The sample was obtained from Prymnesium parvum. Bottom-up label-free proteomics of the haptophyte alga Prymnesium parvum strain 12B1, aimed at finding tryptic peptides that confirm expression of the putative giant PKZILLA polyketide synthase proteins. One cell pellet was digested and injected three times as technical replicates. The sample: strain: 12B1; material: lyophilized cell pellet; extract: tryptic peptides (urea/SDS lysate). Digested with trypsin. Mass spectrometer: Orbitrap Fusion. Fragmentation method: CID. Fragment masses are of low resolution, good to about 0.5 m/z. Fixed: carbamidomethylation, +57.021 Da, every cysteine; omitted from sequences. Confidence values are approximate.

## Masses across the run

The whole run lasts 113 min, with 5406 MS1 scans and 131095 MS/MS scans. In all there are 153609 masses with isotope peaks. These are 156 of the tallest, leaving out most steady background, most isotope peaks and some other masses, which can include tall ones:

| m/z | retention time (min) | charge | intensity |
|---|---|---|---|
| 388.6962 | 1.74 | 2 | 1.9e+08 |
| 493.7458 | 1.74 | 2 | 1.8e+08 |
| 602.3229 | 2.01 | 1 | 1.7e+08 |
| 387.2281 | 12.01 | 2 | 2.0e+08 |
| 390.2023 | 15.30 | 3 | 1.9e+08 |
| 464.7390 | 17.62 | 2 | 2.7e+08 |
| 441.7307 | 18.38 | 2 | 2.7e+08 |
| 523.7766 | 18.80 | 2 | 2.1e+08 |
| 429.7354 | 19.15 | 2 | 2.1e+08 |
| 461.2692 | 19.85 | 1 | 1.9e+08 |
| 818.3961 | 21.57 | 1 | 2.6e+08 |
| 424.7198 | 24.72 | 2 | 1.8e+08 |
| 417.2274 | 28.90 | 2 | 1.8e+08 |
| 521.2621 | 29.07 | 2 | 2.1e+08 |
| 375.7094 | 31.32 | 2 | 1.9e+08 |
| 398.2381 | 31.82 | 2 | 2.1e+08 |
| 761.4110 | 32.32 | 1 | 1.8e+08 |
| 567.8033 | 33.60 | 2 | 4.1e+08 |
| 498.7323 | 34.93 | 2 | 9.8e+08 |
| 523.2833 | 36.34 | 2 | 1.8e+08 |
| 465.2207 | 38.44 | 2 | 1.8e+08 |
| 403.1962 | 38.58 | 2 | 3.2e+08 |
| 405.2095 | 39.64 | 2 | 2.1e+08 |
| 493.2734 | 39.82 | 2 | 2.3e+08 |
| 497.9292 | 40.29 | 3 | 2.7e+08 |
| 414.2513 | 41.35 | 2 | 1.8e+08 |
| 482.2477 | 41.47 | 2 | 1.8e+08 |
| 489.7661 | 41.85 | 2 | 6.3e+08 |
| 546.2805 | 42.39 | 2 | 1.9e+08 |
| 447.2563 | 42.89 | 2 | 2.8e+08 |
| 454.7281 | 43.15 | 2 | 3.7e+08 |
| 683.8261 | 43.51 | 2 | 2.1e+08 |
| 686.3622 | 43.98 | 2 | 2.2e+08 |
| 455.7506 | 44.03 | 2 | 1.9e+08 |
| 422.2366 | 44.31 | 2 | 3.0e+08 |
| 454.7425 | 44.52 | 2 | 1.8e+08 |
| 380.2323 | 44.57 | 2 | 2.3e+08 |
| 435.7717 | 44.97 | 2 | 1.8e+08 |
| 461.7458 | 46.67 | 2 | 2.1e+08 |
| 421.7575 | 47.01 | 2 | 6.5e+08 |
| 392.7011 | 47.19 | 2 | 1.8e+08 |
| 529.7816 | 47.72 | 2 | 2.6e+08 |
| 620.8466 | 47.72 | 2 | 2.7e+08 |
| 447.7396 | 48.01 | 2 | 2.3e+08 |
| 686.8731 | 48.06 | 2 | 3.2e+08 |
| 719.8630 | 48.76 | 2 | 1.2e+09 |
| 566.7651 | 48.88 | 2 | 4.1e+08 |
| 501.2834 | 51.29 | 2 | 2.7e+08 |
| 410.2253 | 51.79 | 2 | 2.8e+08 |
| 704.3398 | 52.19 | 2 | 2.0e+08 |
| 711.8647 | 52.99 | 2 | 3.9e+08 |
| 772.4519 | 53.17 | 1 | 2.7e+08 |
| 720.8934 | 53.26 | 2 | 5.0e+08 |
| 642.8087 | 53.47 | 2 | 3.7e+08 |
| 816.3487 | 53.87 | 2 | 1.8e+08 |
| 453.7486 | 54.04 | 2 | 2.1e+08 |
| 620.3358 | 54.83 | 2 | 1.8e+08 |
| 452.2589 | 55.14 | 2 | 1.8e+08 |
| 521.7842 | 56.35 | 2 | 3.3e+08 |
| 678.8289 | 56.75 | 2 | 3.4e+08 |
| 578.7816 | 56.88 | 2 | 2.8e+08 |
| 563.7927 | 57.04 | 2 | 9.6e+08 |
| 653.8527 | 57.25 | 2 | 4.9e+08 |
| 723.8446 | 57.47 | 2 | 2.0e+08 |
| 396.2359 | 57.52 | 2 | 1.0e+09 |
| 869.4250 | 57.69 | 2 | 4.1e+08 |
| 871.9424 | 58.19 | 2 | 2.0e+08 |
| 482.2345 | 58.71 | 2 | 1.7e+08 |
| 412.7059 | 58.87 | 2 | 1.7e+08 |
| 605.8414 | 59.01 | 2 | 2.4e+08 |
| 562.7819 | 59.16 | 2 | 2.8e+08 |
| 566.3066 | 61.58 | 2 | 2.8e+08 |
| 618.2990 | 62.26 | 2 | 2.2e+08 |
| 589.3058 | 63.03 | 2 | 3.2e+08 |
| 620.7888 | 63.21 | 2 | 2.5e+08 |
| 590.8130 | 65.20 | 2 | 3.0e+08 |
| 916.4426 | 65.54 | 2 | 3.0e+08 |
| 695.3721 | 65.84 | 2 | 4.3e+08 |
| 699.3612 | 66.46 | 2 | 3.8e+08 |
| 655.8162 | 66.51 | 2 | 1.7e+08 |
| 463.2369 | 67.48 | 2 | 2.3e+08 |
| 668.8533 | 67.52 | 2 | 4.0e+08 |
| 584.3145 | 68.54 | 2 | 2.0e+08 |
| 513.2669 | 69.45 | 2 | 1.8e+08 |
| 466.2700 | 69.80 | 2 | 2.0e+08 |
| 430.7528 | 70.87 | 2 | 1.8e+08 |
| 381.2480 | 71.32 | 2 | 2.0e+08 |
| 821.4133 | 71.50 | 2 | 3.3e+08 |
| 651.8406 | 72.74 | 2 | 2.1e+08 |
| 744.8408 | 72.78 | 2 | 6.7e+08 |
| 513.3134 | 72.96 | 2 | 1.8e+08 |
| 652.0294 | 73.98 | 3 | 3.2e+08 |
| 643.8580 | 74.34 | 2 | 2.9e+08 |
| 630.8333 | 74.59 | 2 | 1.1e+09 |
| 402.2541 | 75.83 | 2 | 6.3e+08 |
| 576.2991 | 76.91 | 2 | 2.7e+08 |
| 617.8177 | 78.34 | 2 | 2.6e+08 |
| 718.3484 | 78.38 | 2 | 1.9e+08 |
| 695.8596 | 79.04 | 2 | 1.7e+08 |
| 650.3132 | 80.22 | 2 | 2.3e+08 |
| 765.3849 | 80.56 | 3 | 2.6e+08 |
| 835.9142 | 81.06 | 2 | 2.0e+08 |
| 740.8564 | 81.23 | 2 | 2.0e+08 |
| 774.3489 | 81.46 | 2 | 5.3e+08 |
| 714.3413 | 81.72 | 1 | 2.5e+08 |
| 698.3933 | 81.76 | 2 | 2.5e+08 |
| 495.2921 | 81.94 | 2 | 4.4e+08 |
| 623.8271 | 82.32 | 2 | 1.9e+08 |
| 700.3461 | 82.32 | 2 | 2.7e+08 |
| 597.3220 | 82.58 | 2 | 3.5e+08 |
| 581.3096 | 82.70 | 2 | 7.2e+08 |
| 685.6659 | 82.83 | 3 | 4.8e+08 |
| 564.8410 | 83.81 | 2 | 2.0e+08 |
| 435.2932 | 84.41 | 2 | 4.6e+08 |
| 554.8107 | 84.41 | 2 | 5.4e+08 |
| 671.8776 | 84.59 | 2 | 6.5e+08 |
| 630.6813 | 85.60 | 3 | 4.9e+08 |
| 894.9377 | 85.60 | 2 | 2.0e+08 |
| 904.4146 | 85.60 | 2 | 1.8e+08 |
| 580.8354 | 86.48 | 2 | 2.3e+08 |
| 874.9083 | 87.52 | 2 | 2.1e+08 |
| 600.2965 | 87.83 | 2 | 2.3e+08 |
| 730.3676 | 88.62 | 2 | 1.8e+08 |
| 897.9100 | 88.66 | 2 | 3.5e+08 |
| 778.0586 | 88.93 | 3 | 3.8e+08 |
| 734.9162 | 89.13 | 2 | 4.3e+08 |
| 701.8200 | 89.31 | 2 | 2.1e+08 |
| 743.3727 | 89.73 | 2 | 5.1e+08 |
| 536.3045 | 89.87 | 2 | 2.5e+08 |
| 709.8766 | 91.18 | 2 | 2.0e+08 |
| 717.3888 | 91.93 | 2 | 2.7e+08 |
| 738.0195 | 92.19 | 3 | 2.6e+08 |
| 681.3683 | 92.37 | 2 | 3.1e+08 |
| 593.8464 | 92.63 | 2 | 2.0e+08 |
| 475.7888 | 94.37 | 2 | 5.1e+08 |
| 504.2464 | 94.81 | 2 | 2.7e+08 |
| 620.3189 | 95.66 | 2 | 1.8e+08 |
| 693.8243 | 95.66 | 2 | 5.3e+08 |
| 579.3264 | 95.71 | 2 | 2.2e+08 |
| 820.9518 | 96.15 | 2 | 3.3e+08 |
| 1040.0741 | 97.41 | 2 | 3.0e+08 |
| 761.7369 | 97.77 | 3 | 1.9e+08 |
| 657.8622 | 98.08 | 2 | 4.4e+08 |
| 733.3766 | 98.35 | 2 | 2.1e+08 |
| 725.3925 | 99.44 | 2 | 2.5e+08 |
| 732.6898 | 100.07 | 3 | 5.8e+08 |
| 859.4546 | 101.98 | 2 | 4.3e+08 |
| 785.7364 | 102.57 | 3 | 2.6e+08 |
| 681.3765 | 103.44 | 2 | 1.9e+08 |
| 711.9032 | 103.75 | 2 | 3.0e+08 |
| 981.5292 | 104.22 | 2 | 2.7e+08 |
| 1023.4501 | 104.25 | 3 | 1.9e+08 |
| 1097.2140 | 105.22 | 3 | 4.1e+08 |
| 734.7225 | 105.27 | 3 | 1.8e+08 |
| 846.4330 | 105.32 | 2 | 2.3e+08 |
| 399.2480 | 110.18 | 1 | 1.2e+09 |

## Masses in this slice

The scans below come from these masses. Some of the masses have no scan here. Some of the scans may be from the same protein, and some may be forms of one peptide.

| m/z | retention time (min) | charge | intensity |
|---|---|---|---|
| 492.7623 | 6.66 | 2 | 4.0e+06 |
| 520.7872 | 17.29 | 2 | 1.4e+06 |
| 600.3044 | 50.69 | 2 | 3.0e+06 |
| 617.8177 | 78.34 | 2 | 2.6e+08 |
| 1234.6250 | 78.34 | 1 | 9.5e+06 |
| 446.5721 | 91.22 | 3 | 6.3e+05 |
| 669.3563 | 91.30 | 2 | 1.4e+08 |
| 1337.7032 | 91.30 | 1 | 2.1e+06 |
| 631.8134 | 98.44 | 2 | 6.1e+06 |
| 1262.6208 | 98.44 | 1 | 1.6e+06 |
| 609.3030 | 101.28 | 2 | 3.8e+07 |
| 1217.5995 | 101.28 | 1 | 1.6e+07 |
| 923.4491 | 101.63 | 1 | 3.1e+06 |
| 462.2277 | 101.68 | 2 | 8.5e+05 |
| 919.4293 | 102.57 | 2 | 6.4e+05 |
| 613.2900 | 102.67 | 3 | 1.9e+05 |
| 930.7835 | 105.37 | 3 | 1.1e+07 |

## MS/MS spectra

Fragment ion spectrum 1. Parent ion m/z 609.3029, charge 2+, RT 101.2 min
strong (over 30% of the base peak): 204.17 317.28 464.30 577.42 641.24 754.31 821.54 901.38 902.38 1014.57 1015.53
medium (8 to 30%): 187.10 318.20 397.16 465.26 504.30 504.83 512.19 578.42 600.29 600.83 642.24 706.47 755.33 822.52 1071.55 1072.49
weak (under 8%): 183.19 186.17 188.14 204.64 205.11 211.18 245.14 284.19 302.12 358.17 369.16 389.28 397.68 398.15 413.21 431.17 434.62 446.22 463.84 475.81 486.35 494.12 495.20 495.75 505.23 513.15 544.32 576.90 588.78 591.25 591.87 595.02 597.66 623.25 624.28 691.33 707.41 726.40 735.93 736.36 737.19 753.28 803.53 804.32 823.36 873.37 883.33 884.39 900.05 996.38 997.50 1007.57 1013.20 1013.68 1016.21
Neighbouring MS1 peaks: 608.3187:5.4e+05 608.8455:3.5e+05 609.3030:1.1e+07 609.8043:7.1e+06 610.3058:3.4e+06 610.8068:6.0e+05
Fragment matches: 204.17 = y2 | 317.28 = y3 | 464.30 = y4 | 577.42 = y5 | 706.47 = y6 | 821.54 = y7 | 504.30 = y9^2 | 211.18 = b2 | 397.16 = b4 | 512.19 = b5 | 641.24 = b6 | 754.31 = b7 | 901.38 = b8 | 1014.57 = b9 | 1071.55 = b10 | 186.17 = y2-18 | 187.10 = y2-17 | 803.53 = y7-18 | 495.20 = b5-17 | 623.25 = b6-18 | 736.36 = b7-18 | 883.33 = b8-18 | 369.16 = a4 | 726.40 = a7 | 600.29 = parent-18^2 | 465.26 = y4 iso1 | 513.15 = b5 iso1 | 578.42 = y5 iso1 | 642.24 = b6 iso1 | 707.41 = y6 iso1 | 737.19 = b7-18 iso1 | 755.33 = b7 iso1 | 822.52 = y7 iso1 | 902.38 = b8 iso1 | 1015.53 = b9 iso1
Plausible peptides:
  [-17.0265]-QVGEDELFLGK (almost certain)

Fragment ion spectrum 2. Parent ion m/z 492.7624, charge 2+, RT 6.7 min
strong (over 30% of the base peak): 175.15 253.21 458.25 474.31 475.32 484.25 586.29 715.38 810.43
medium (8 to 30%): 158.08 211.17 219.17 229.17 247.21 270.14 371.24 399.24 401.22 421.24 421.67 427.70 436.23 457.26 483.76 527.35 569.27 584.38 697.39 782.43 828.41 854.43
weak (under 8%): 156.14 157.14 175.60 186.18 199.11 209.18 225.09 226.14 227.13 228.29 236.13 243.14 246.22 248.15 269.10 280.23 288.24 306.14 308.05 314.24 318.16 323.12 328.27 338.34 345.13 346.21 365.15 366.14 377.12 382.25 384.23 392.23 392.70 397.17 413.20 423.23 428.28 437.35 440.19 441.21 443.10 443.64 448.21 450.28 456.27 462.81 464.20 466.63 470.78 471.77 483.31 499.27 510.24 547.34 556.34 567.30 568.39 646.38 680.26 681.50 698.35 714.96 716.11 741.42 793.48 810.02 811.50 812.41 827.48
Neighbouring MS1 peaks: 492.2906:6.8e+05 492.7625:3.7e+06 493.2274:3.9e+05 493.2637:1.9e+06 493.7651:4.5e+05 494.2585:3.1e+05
Fragment matches: 175.15 = y1 | 401.22 = y3 | 458.25 = y4 | 586.29 = y5 | 715.38 = y6 | 436.23 = y7^2 | 270.14 = b2 | 399.24 = b3 | 527.35 = b4 | 584.38 = b5 | 810.43 = b7 | 157.14 = y1-18 | 158.08 = y1-17 | 384.23 = y3-17 | 440.19 = y4-18 | 441.21 = y4-17 | 569.27 = y5-17 | 697.39 = y6-18 | 854.43 = y7-17 | 253.21 = b2-17 | 382.25 = b3-17 | 510.24 = b4-17 | 567.30 = b5-17 | 793.48 = b7-17 | 371.24 = a3 | 782.43 = a7 | 484.25 = parent-18^2 | 811.50 = b7 iso1
Plausible peptides:
  IREQGPER (almost certain)

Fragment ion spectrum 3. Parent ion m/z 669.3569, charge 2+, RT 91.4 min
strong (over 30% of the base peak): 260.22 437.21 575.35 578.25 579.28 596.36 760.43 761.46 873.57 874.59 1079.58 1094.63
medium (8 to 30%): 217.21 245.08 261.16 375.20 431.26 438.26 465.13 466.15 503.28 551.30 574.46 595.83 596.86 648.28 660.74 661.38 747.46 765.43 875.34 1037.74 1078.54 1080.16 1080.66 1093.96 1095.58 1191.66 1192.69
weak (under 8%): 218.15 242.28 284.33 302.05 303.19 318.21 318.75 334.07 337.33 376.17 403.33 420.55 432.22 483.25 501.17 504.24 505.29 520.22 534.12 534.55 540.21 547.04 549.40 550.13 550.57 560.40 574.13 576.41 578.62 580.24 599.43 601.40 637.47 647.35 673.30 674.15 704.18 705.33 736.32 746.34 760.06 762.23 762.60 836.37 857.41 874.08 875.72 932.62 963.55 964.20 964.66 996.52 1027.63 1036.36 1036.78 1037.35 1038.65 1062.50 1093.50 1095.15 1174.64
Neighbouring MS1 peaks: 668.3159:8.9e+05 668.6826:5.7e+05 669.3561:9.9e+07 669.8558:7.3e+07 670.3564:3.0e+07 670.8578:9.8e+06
Fragment matches: 260.22 = y2 | 375.20 = y3 | 503.28 = y4 | 574.46 = y5 | 760.43 = y7 | 873.57 = y8 | 595.83 = y11^2 | 245.08 = b2 | 465.13 = b4 | 578.25 = b5 | 963.55 = b9 | 1078.54 = b10 | 1191.66 = b11 | 242.28 = y2-18 | 560.40 = b5-18 | 647.35 = b6-18 | 746.34 = b7-18 | 1174.64 = b11-17 | 217.21 = a2 | 437.21 = y8^2 or a4 | 504.24 = y4 iso1
Plausible peptides:
  FPGYLSVAQDIK (almost certain)

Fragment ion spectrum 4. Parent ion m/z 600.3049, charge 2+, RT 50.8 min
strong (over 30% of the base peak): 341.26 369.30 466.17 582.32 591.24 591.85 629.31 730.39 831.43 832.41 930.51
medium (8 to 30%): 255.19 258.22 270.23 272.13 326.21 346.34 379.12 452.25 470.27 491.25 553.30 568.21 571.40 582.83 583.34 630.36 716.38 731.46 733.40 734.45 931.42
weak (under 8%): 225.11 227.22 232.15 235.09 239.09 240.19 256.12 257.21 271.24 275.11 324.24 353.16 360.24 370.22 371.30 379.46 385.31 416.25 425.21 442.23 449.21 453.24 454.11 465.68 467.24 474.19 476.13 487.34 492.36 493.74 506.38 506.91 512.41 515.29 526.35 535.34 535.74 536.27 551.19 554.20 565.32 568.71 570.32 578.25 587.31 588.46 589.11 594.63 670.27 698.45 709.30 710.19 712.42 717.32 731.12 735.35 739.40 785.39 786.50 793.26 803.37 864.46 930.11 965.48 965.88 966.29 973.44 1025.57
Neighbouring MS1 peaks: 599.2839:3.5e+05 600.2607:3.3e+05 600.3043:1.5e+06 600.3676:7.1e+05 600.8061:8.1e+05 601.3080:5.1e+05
Fragment matches: 379.12 = y3 | 466.17 = y4 | 629.31 = y5 | 730.39 = y6 | 831.43 = y7 | 930.51 = y8 | 270.23 = b3 | 369.30 = b4 | 470.27 = b5 | 571.40 = b6 | 734.45 = b7 | 1025.57 = b10 | 449.21 = y4-17 | 712.42 = y6-18 | 452.25 = b5-18 | 553.30 = b6-18 | 716.38 = b7-18 | 341.26 = a4 | 591.24 = parent-18^2 | 370.22 = b4 iso1 | 453.24 = b5-18 iso1 | 467.24 = y4 iso1 | 554.20 = b6-18 iso1 | 630.36 = y5 iso1 | 717.32 = b7-18 iso1 | 735.35 = b7 iso1 | 832.41 = y7 iso1 | 931.42 = y8 iso1
Plausible peptides:
  LGVVTTYSGM[+15.9949]R (almost certain)

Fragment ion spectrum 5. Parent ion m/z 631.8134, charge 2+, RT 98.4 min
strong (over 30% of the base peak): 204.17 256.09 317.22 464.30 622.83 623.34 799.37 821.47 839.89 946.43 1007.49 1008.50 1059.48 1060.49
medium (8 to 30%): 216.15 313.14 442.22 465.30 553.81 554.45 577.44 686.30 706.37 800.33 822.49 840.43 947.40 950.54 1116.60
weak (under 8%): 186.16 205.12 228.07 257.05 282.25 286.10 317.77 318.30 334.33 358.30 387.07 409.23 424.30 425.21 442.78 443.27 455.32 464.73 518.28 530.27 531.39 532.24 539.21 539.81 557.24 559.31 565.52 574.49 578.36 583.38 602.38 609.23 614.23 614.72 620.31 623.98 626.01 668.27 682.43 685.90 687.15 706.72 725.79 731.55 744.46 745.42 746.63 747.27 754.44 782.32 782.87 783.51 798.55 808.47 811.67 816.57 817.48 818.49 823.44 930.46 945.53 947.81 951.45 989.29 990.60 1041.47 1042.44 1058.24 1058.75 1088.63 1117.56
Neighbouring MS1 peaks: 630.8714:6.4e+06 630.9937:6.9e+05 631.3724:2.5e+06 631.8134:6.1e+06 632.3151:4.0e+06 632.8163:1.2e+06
Compared with scan 1, the neutral mass is about 45.02 Da heavier. The peaks in common include scan 1's y2, y3, y4, y5, y6 and y7. Shifted by that mass: that scan's b2 to 256.09, b4 to 442.22, b5 to 557.24, b6 to 686.30, b7 to 799.37.
Fragment matches: 204.17 = y2 | 317.22 = y3 | 464.30 = y4 | 577.44 = y5 | 706.37 = y6 | 821.47 = y7 | 950.54 = y8 | 1007.49 = y9 | 553.81 = y10^2 | 256.09 = b2 | 313.14 = b3 | 442.22 = b4 | 557.24 = b5 | 686.30 = b6 | 799.37 = b7 | 946.43 = b8 | 1059.48 = b9 | 1116.60 = b10 | 186.16 = y2-18 | 425.21 = b4-17 | 539.21 = b5-18 | 668.27 = b6-18 | 782.32 = b7-17 | 1041.47 = b9-18 | 1042.44 = b9-17 | 228.07 = a2 | 622.83 = parent-18^2 | 578.36 = y5 iso1 | 687.15 = b6 iso1 | 800.33 = b7 iso1 | 822.49 = y7 iso1 | 947.40 = b8 iso1 | 951.45 = y8 iso1 | 1008.50 = y9 iso1 | 1060.49 = b9 iso1 | 1117.56 = b10 iso1
Plausible peptides:
  [+27.9949]-QVGEDELFLGK (highly likely)

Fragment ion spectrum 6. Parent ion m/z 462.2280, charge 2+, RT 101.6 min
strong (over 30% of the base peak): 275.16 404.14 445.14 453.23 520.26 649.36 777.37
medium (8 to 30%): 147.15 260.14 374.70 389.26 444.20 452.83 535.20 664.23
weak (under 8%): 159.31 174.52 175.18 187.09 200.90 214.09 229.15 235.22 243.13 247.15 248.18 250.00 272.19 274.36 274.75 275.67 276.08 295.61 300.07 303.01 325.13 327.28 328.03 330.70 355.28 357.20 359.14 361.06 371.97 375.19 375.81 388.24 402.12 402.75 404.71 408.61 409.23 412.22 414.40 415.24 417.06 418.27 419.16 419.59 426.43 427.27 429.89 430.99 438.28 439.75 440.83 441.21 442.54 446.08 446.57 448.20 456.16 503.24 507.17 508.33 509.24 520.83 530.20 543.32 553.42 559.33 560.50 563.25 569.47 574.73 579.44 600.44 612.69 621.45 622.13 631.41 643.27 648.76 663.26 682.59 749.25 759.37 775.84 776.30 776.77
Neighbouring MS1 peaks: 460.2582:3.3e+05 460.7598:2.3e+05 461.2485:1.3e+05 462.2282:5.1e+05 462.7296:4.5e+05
Fragment matches: 147.15 = y1 | 260.14 = y2 | 389.26 = y3 | 520.26 = y4 | 649.36 = y5 | 374.70 = y6^2 | 275.16 = b2 | 404.14 = b3 | 535.20 = b4 | 664.23 = b5 | 777.37 = b6 | 759.37 = b6-18 | 247.15 = a2 | 453.23 = parent-18^2
Plausible peptides:
  [+27.9949]-FVEMEIK (highly likely)

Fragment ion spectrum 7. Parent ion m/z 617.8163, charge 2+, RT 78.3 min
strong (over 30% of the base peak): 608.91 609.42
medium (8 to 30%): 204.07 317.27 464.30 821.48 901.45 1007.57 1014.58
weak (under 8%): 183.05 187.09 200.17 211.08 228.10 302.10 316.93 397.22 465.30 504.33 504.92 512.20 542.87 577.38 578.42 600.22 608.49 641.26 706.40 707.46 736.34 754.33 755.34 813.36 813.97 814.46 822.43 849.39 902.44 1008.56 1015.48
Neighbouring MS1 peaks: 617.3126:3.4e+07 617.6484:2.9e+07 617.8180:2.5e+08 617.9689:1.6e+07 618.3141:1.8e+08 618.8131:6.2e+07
Relative to scan 1, the neutral mass is about 17.03 Da heavier. Recurring here: scan 1's y2, y3, y4, y5, y6, y7 and y9^2. Moved by the same mass: scan 1's b2 to 228.10.
Fragment matches: 204.07 = y2 | 317.27 = y3 | 464.30 = y4 | 577.38 = y5 | 706.40 = y6 | 821.48 = y7 | 1007.57 = y9 | 504.33 = y9^2 | 228.10 = b2 | 187.09 = y2-17 | 211.08 = b2-17 | 397.22 = b4-17 | 512.20 = b5-17 | 641.26 = b6-17 | 754.33 = b7-17 | 901.45 = b8-17 | 1014.58 = b9-17 | 200.17 = a2 | 608.91 = parent-18^2 | 465.30 = y4 iso1 | 578.42 = y5 iso1 | 707.46 = y6 iso1 | 755.34 = b7-17 iso1 | 822.43 = y7 iso1 | 902.44 = b8-17 iso1 | 1008.56 = y9 iso1 | 1015.48 = b9-17 iso1
Plausible peptides:
  QVGEDELFLGK (almost certain)

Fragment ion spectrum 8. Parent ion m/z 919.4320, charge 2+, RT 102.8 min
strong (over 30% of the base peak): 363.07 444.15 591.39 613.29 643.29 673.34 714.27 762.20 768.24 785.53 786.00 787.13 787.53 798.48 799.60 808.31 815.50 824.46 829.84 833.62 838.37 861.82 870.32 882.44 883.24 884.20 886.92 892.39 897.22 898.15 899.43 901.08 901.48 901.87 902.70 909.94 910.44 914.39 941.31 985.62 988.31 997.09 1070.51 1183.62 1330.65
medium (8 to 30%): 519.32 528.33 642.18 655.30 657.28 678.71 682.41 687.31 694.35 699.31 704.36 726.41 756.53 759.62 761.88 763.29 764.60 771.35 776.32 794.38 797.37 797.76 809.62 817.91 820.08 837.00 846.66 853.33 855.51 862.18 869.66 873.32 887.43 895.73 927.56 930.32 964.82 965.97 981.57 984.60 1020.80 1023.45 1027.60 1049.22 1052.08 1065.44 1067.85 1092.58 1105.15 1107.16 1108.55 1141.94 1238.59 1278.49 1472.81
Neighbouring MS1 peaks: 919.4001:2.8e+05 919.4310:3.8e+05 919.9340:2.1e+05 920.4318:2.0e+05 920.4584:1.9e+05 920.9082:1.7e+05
Fragment matches: 363.07 = y3 | 613.29 = y5 | 714.27 = y6 | 815.50 = y7 | 914.39 = y8 | 1070.51 = y10 | 1183.62 = y11 | 1330.65 = y12 | 1472.81 = y14 | 655.30 = b6 | 768.24 = b7 | 1023.45 = b10 | 797.37 = y7-18 or a8 | 910.44 = parent-18^2
Plausible peptides:
  M[+15.9949]AM[+15.9949]AAFLGVVTTYSGMR (almost certain)

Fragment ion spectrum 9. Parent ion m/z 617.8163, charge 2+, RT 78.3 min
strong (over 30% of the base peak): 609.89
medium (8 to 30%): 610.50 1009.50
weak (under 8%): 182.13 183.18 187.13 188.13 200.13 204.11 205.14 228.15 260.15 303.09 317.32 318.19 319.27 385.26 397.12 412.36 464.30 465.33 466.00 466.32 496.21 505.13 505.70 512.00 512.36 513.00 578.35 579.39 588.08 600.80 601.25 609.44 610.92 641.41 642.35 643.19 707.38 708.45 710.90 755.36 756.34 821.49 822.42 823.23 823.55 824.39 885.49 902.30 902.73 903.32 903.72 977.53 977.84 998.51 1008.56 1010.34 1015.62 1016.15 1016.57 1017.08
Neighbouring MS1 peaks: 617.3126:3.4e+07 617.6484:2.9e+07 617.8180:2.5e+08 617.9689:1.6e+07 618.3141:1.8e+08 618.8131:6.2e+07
The same precursor as scan 7 and at about the same time. The peaks in common include that scan's b2, y2, y3, y4 and y7.
Fragment matches: 204.11 = y2 | 317.32 = y3 | 464.30 = y4 | 821.49 = y7 | 228.15 = b2 | 187.13 = y2-17 | 397.12 = b4-17 | 200.13 = a2
Plausible peptides:
  QVGEDELFLGK (highly likely)

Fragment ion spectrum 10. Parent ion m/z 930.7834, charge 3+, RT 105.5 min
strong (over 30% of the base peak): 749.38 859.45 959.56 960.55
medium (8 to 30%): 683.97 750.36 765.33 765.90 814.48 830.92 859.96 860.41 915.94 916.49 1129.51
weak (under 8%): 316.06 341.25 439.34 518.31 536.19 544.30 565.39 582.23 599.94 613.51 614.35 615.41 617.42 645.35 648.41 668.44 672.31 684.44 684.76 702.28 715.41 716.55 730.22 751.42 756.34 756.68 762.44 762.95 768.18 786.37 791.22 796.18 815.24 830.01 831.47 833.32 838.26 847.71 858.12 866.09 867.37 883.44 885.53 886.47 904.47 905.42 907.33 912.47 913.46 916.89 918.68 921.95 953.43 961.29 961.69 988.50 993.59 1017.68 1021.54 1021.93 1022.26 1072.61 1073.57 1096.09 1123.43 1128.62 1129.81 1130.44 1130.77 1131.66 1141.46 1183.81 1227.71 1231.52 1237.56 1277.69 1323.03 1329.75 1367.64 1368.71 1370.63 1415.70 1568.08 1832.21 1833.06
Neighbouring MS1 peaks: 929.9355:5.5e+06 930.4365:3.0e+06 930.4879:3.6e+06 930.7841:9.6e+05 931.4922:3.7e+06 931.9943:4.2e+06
Fragment matches: 762.44 = y7 | 1072.61 = y10 | 1129.51 = y11 | 1021.54 = y19^2 | 749.38 = b8 | 1231.52 = b12 | 831.47 = b16^2 | 859.45 = b17^2 | 750.36 = b8 iso1
Plausible peptides:
  AAMM[+15.9949]GITGM[+15.9949]VVHESLTGNPVFPIGESL (less likely)
  AAM[+15.9949]MGITGM[+15.9949]VVHESLTGNPVFPIGESL (less likely)
  AAM[+15.9949]M[+15.9949]GITGMVVHESLTGNPVFPIGESL (less likely)
Positional isomers that this scan does not fully resolve.

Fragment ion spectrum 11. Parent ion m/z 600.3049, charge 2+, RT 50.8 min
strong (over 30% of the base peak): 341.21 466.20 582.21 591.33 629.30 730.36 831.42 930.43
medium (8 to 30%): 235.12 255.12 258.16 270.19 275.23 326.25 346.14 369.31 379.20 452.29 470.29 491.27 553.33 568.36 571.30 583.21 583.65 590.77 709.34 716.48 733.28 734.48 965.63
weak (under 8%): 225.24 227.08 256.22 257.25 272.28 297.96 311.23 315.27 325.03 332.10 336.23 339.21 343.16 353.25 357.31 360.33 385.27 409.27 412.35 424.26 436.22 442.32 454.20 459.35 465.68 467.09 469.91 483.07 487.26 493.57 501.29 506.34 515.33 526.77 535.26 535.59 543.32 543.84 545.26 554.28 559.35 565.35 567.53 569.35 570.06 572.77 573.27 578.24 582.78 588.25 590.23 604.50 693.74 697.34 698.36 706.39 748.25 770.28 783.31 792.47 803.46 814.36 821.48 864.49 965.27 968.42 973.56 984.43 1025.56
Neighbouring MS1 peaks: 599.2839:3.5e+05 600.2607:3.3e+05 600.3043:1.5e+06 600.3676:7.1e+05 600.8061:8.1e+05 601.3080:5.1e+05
Same precursor as scan 4 and at about the same time. Shared peaks include scan 4's b7, b10, y3, y4, y5, y6, y7 and y8.
Fragment matches: 379.20 = y3 | 466.20 = y4 | 629.30 = y5 | 730.36 = y6 | 831.42 = y7 | 930.43 = y8 | 270.19 = b3 | 369.31 = b4 | 470.29 = b5 | 571.30 = b6 | 734.48 = b7 | 821.48 = b8 | 1025.56 = b10 | 814.36 = y7-17 | 452.29 = b5-18 | 553.33 = b6-18 | 716.48 = b7-18 | 803.46 = b8-18 | 341.21 = a4 | 591.33 = parent-18^2 | 467.09 = y4 iso1 | 554.28 = b6-18 iso1
Plausible peptides:
  LGVVTTYSGM[+15.9949]R (almost certain)

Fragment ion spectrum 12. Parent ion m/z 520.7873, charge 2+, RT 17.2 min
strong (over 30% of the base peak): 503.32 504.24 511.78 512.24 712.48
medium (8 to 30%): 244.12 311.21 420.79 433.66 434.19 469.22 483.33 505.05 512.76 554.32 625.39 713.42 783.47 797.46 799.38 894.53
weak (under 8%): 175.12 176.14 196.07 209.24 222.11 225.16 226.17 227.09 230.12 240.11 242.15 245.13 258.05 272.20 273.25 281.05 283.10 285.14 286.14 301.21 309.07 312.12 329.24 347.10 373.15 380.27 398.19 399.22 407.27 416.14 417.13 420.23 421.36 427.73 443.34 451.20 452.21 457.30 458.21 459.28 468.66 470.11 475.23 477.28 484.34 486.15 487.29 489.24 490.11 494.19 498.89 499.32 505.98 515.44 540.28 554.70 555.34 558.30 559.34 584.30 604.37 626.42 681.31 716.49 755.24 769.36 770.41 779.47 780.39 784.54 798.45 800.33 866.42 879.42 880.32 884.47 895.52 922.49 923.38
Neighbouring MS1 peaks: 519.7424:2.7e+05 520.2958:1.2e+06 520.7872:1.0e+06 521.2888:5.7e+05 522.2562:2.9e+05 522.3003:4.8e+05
Fragment matches: 244.12 = y2 | 483.33 = y5 | 554.32 = y6 | 625.39 = y7 | 712.48 = y8 | 783.47 = y9 | 884.47 = y10 | 329.24 = b3 | 487.29 = b5 | 558.30 = b6 | 797.46 = b9 | 894.53 = b10 | 226.17 = y2-18 | 240.11 = b2-18 | 311.21 = b3-18 | 398.19 = b4-18 | 469.22 = b5-18 | 540.28 = b6-18 | 779.47 = b9-18 | 780.39 = b9-17 | 230.12 = a2 | 301.21 = a3 | 511.78 = parent-18^2 | 470.11 = b5-18 iso1 | 484.34 = y5 iso1 | 626.42 = y7 iso1 | 713.42 = y8 iso1 | 784.54 = y9 iso1 | 798.45 = b9 iso1 | 895.52 = b10 iso1
Plausible peptides:
  [+27.9949]-KTASAAPAAPK (more likely than not)
  K[+27.9949]TASAAPAAPK (less likely)
Positional isomers that this scan does not fully resolve.

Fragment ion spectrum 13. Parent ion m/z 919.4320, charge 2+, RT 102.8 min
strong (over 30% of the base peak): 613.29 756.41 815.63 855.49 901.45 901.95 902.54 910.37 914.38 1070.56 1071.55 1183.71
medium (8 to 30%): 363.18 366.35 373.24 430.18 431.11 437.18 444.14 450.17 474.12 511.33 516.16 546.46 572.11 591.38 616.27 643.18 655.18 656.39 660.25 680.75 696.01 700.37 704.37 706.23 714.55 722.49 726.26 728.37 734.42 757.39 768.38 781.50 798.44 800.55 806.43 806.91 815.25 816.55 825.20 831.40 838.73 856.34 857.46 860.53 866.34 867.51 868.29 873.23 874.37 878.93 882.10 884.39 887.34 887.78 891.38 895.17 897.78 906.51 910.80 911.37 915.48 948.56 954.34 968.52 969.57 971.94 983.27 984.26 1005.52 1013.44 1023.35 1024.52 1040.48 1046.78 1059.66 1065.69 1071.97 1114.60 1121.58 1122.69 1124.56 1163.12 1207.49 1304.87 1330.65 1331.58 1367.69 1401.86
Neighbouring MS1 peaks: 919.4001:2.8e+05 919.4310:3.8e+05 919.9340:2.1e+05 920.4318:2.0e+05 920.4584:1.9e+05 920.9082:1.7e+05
Same precursor as scan 8 and at about the same time. The peaks in common include scan 8's b7, y3, y5, y7, y8, y10, y11 and y12.
Fragment matches: 363.18 = y3 | 450.17 = y4 | 613.29 = y5 | 815.63 = y7 | 914.38 = y8 | 1013.44 = y9 | 1070.56 = y10 | 1183.71 = y11 | 1330.65 = y12 | 1401.86 = y13 | 437.18 = b4 | 655.18 = b6 | 768.38 = b7 | 1124.56 = b11 | 906.51 = b9-18 | 1005.52 = b10-18 | 910.37 = parent-18^2 | 816.55 = y7 iso1 | 915.48 = y8 iso1 | 1071.55 = y10 iso1 | 1331.58 = y12 iso1
Plausible peptides:
  M[+15.9949]AM[+15.9949]AAFLGVVTTYSGMR (almost certain)

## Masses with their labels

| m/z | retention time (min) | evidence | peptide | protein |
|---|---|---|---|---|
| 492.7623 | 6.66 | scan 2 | IREQGPER | Uncharacterized protein (A0AB34IHB8) |
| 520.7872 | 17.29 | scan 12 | [+27.9949]-KTASAAPAAPK (site uncertain) | Uncharacterized protein (A0AB34IHB8) |
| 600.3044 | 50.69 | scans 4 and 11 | LGVVTTYSGM[+15.9949]R | Uncharacterized protein (A0AB34IHB8) |
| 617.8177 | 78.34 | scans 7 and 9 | QVGEDELFLGK | Uncharacterized protein (A0AB34IHB8) |
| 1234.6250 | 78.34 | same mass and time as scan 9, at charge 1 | QVGEDELFLGK | Uncharacterized protein (A0AB34IHB8) |
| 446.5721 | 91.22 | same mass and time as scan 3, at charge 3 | FPGYLSVAQDIK | Uncharacterized protein (A0AB34IHB8) |
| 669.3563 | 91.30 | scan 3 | FPGYLSVAQDIK | Uncharacterized protein (A0AB34IHB8) |
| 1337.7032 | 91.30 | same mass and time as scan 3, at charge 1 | FPGYLSVAQDIK | Uncharacterized protein (A0AB34IHB8) |
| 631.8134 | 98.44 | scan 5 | [+27.9949]-QVGEDELFLGK | Uncharacterized protein (A0AB34IHB8) |
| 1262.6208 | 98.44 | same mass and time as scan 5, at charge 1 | [+27.9949]-QVGEDELFLGK | Uncharacterized protein (A0AB34IHB8) |
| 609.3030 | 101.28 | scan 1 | [-17.0265]-QVGEDELFLGK | Uncharacterized protein (A0AB34IHB8) |
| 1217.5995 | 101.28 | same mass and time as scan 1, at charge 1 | [-17.0265]-QVGEDELFLGK | Uncharacterized protein (A0AB34IHB8) |
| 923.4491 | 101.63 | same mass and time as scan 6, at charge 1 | [+27.9949]-FVEMEIK | Uncharacterized protein (A0AB34IHB8) |
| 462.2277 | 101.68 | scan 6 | [+27.9949]-FVEMEIK | Uncharacterized protein (A0AB34IHB8) |
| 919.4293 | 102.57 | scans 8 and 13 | M[+15.9949]AM[+15.9949]AAFLGVVTTYSGMR | Uncharacterized protein (A0AB34IHB8) |
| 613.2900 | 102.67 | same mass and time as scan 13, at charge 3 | M[+15.9949]AM[+15.9949]AAFLGVVTTYSGMR | Uncharacterized protein (A0AB34IHB8) |
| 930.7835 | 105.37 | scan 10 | AAMM[+15.9949]GITGM[+15.9949]VVHESLTGNPVFPIGESL (only a guess) | Uncharacterized protein (A0AB34IHB8), if the peptide is right |

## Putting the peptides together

- Scans 1, 2, 3, 4, 5, 6, 7, 8, 9, 11, 12 and 13: 7 peptides of Uncharacterized protein (AB1Y20_013992, A0AB34IHB8). These scans cover residues 41-51, 98-105, 109-115, 119-147 and 218-228 of its 267 residues. Scan 10 may belong here too.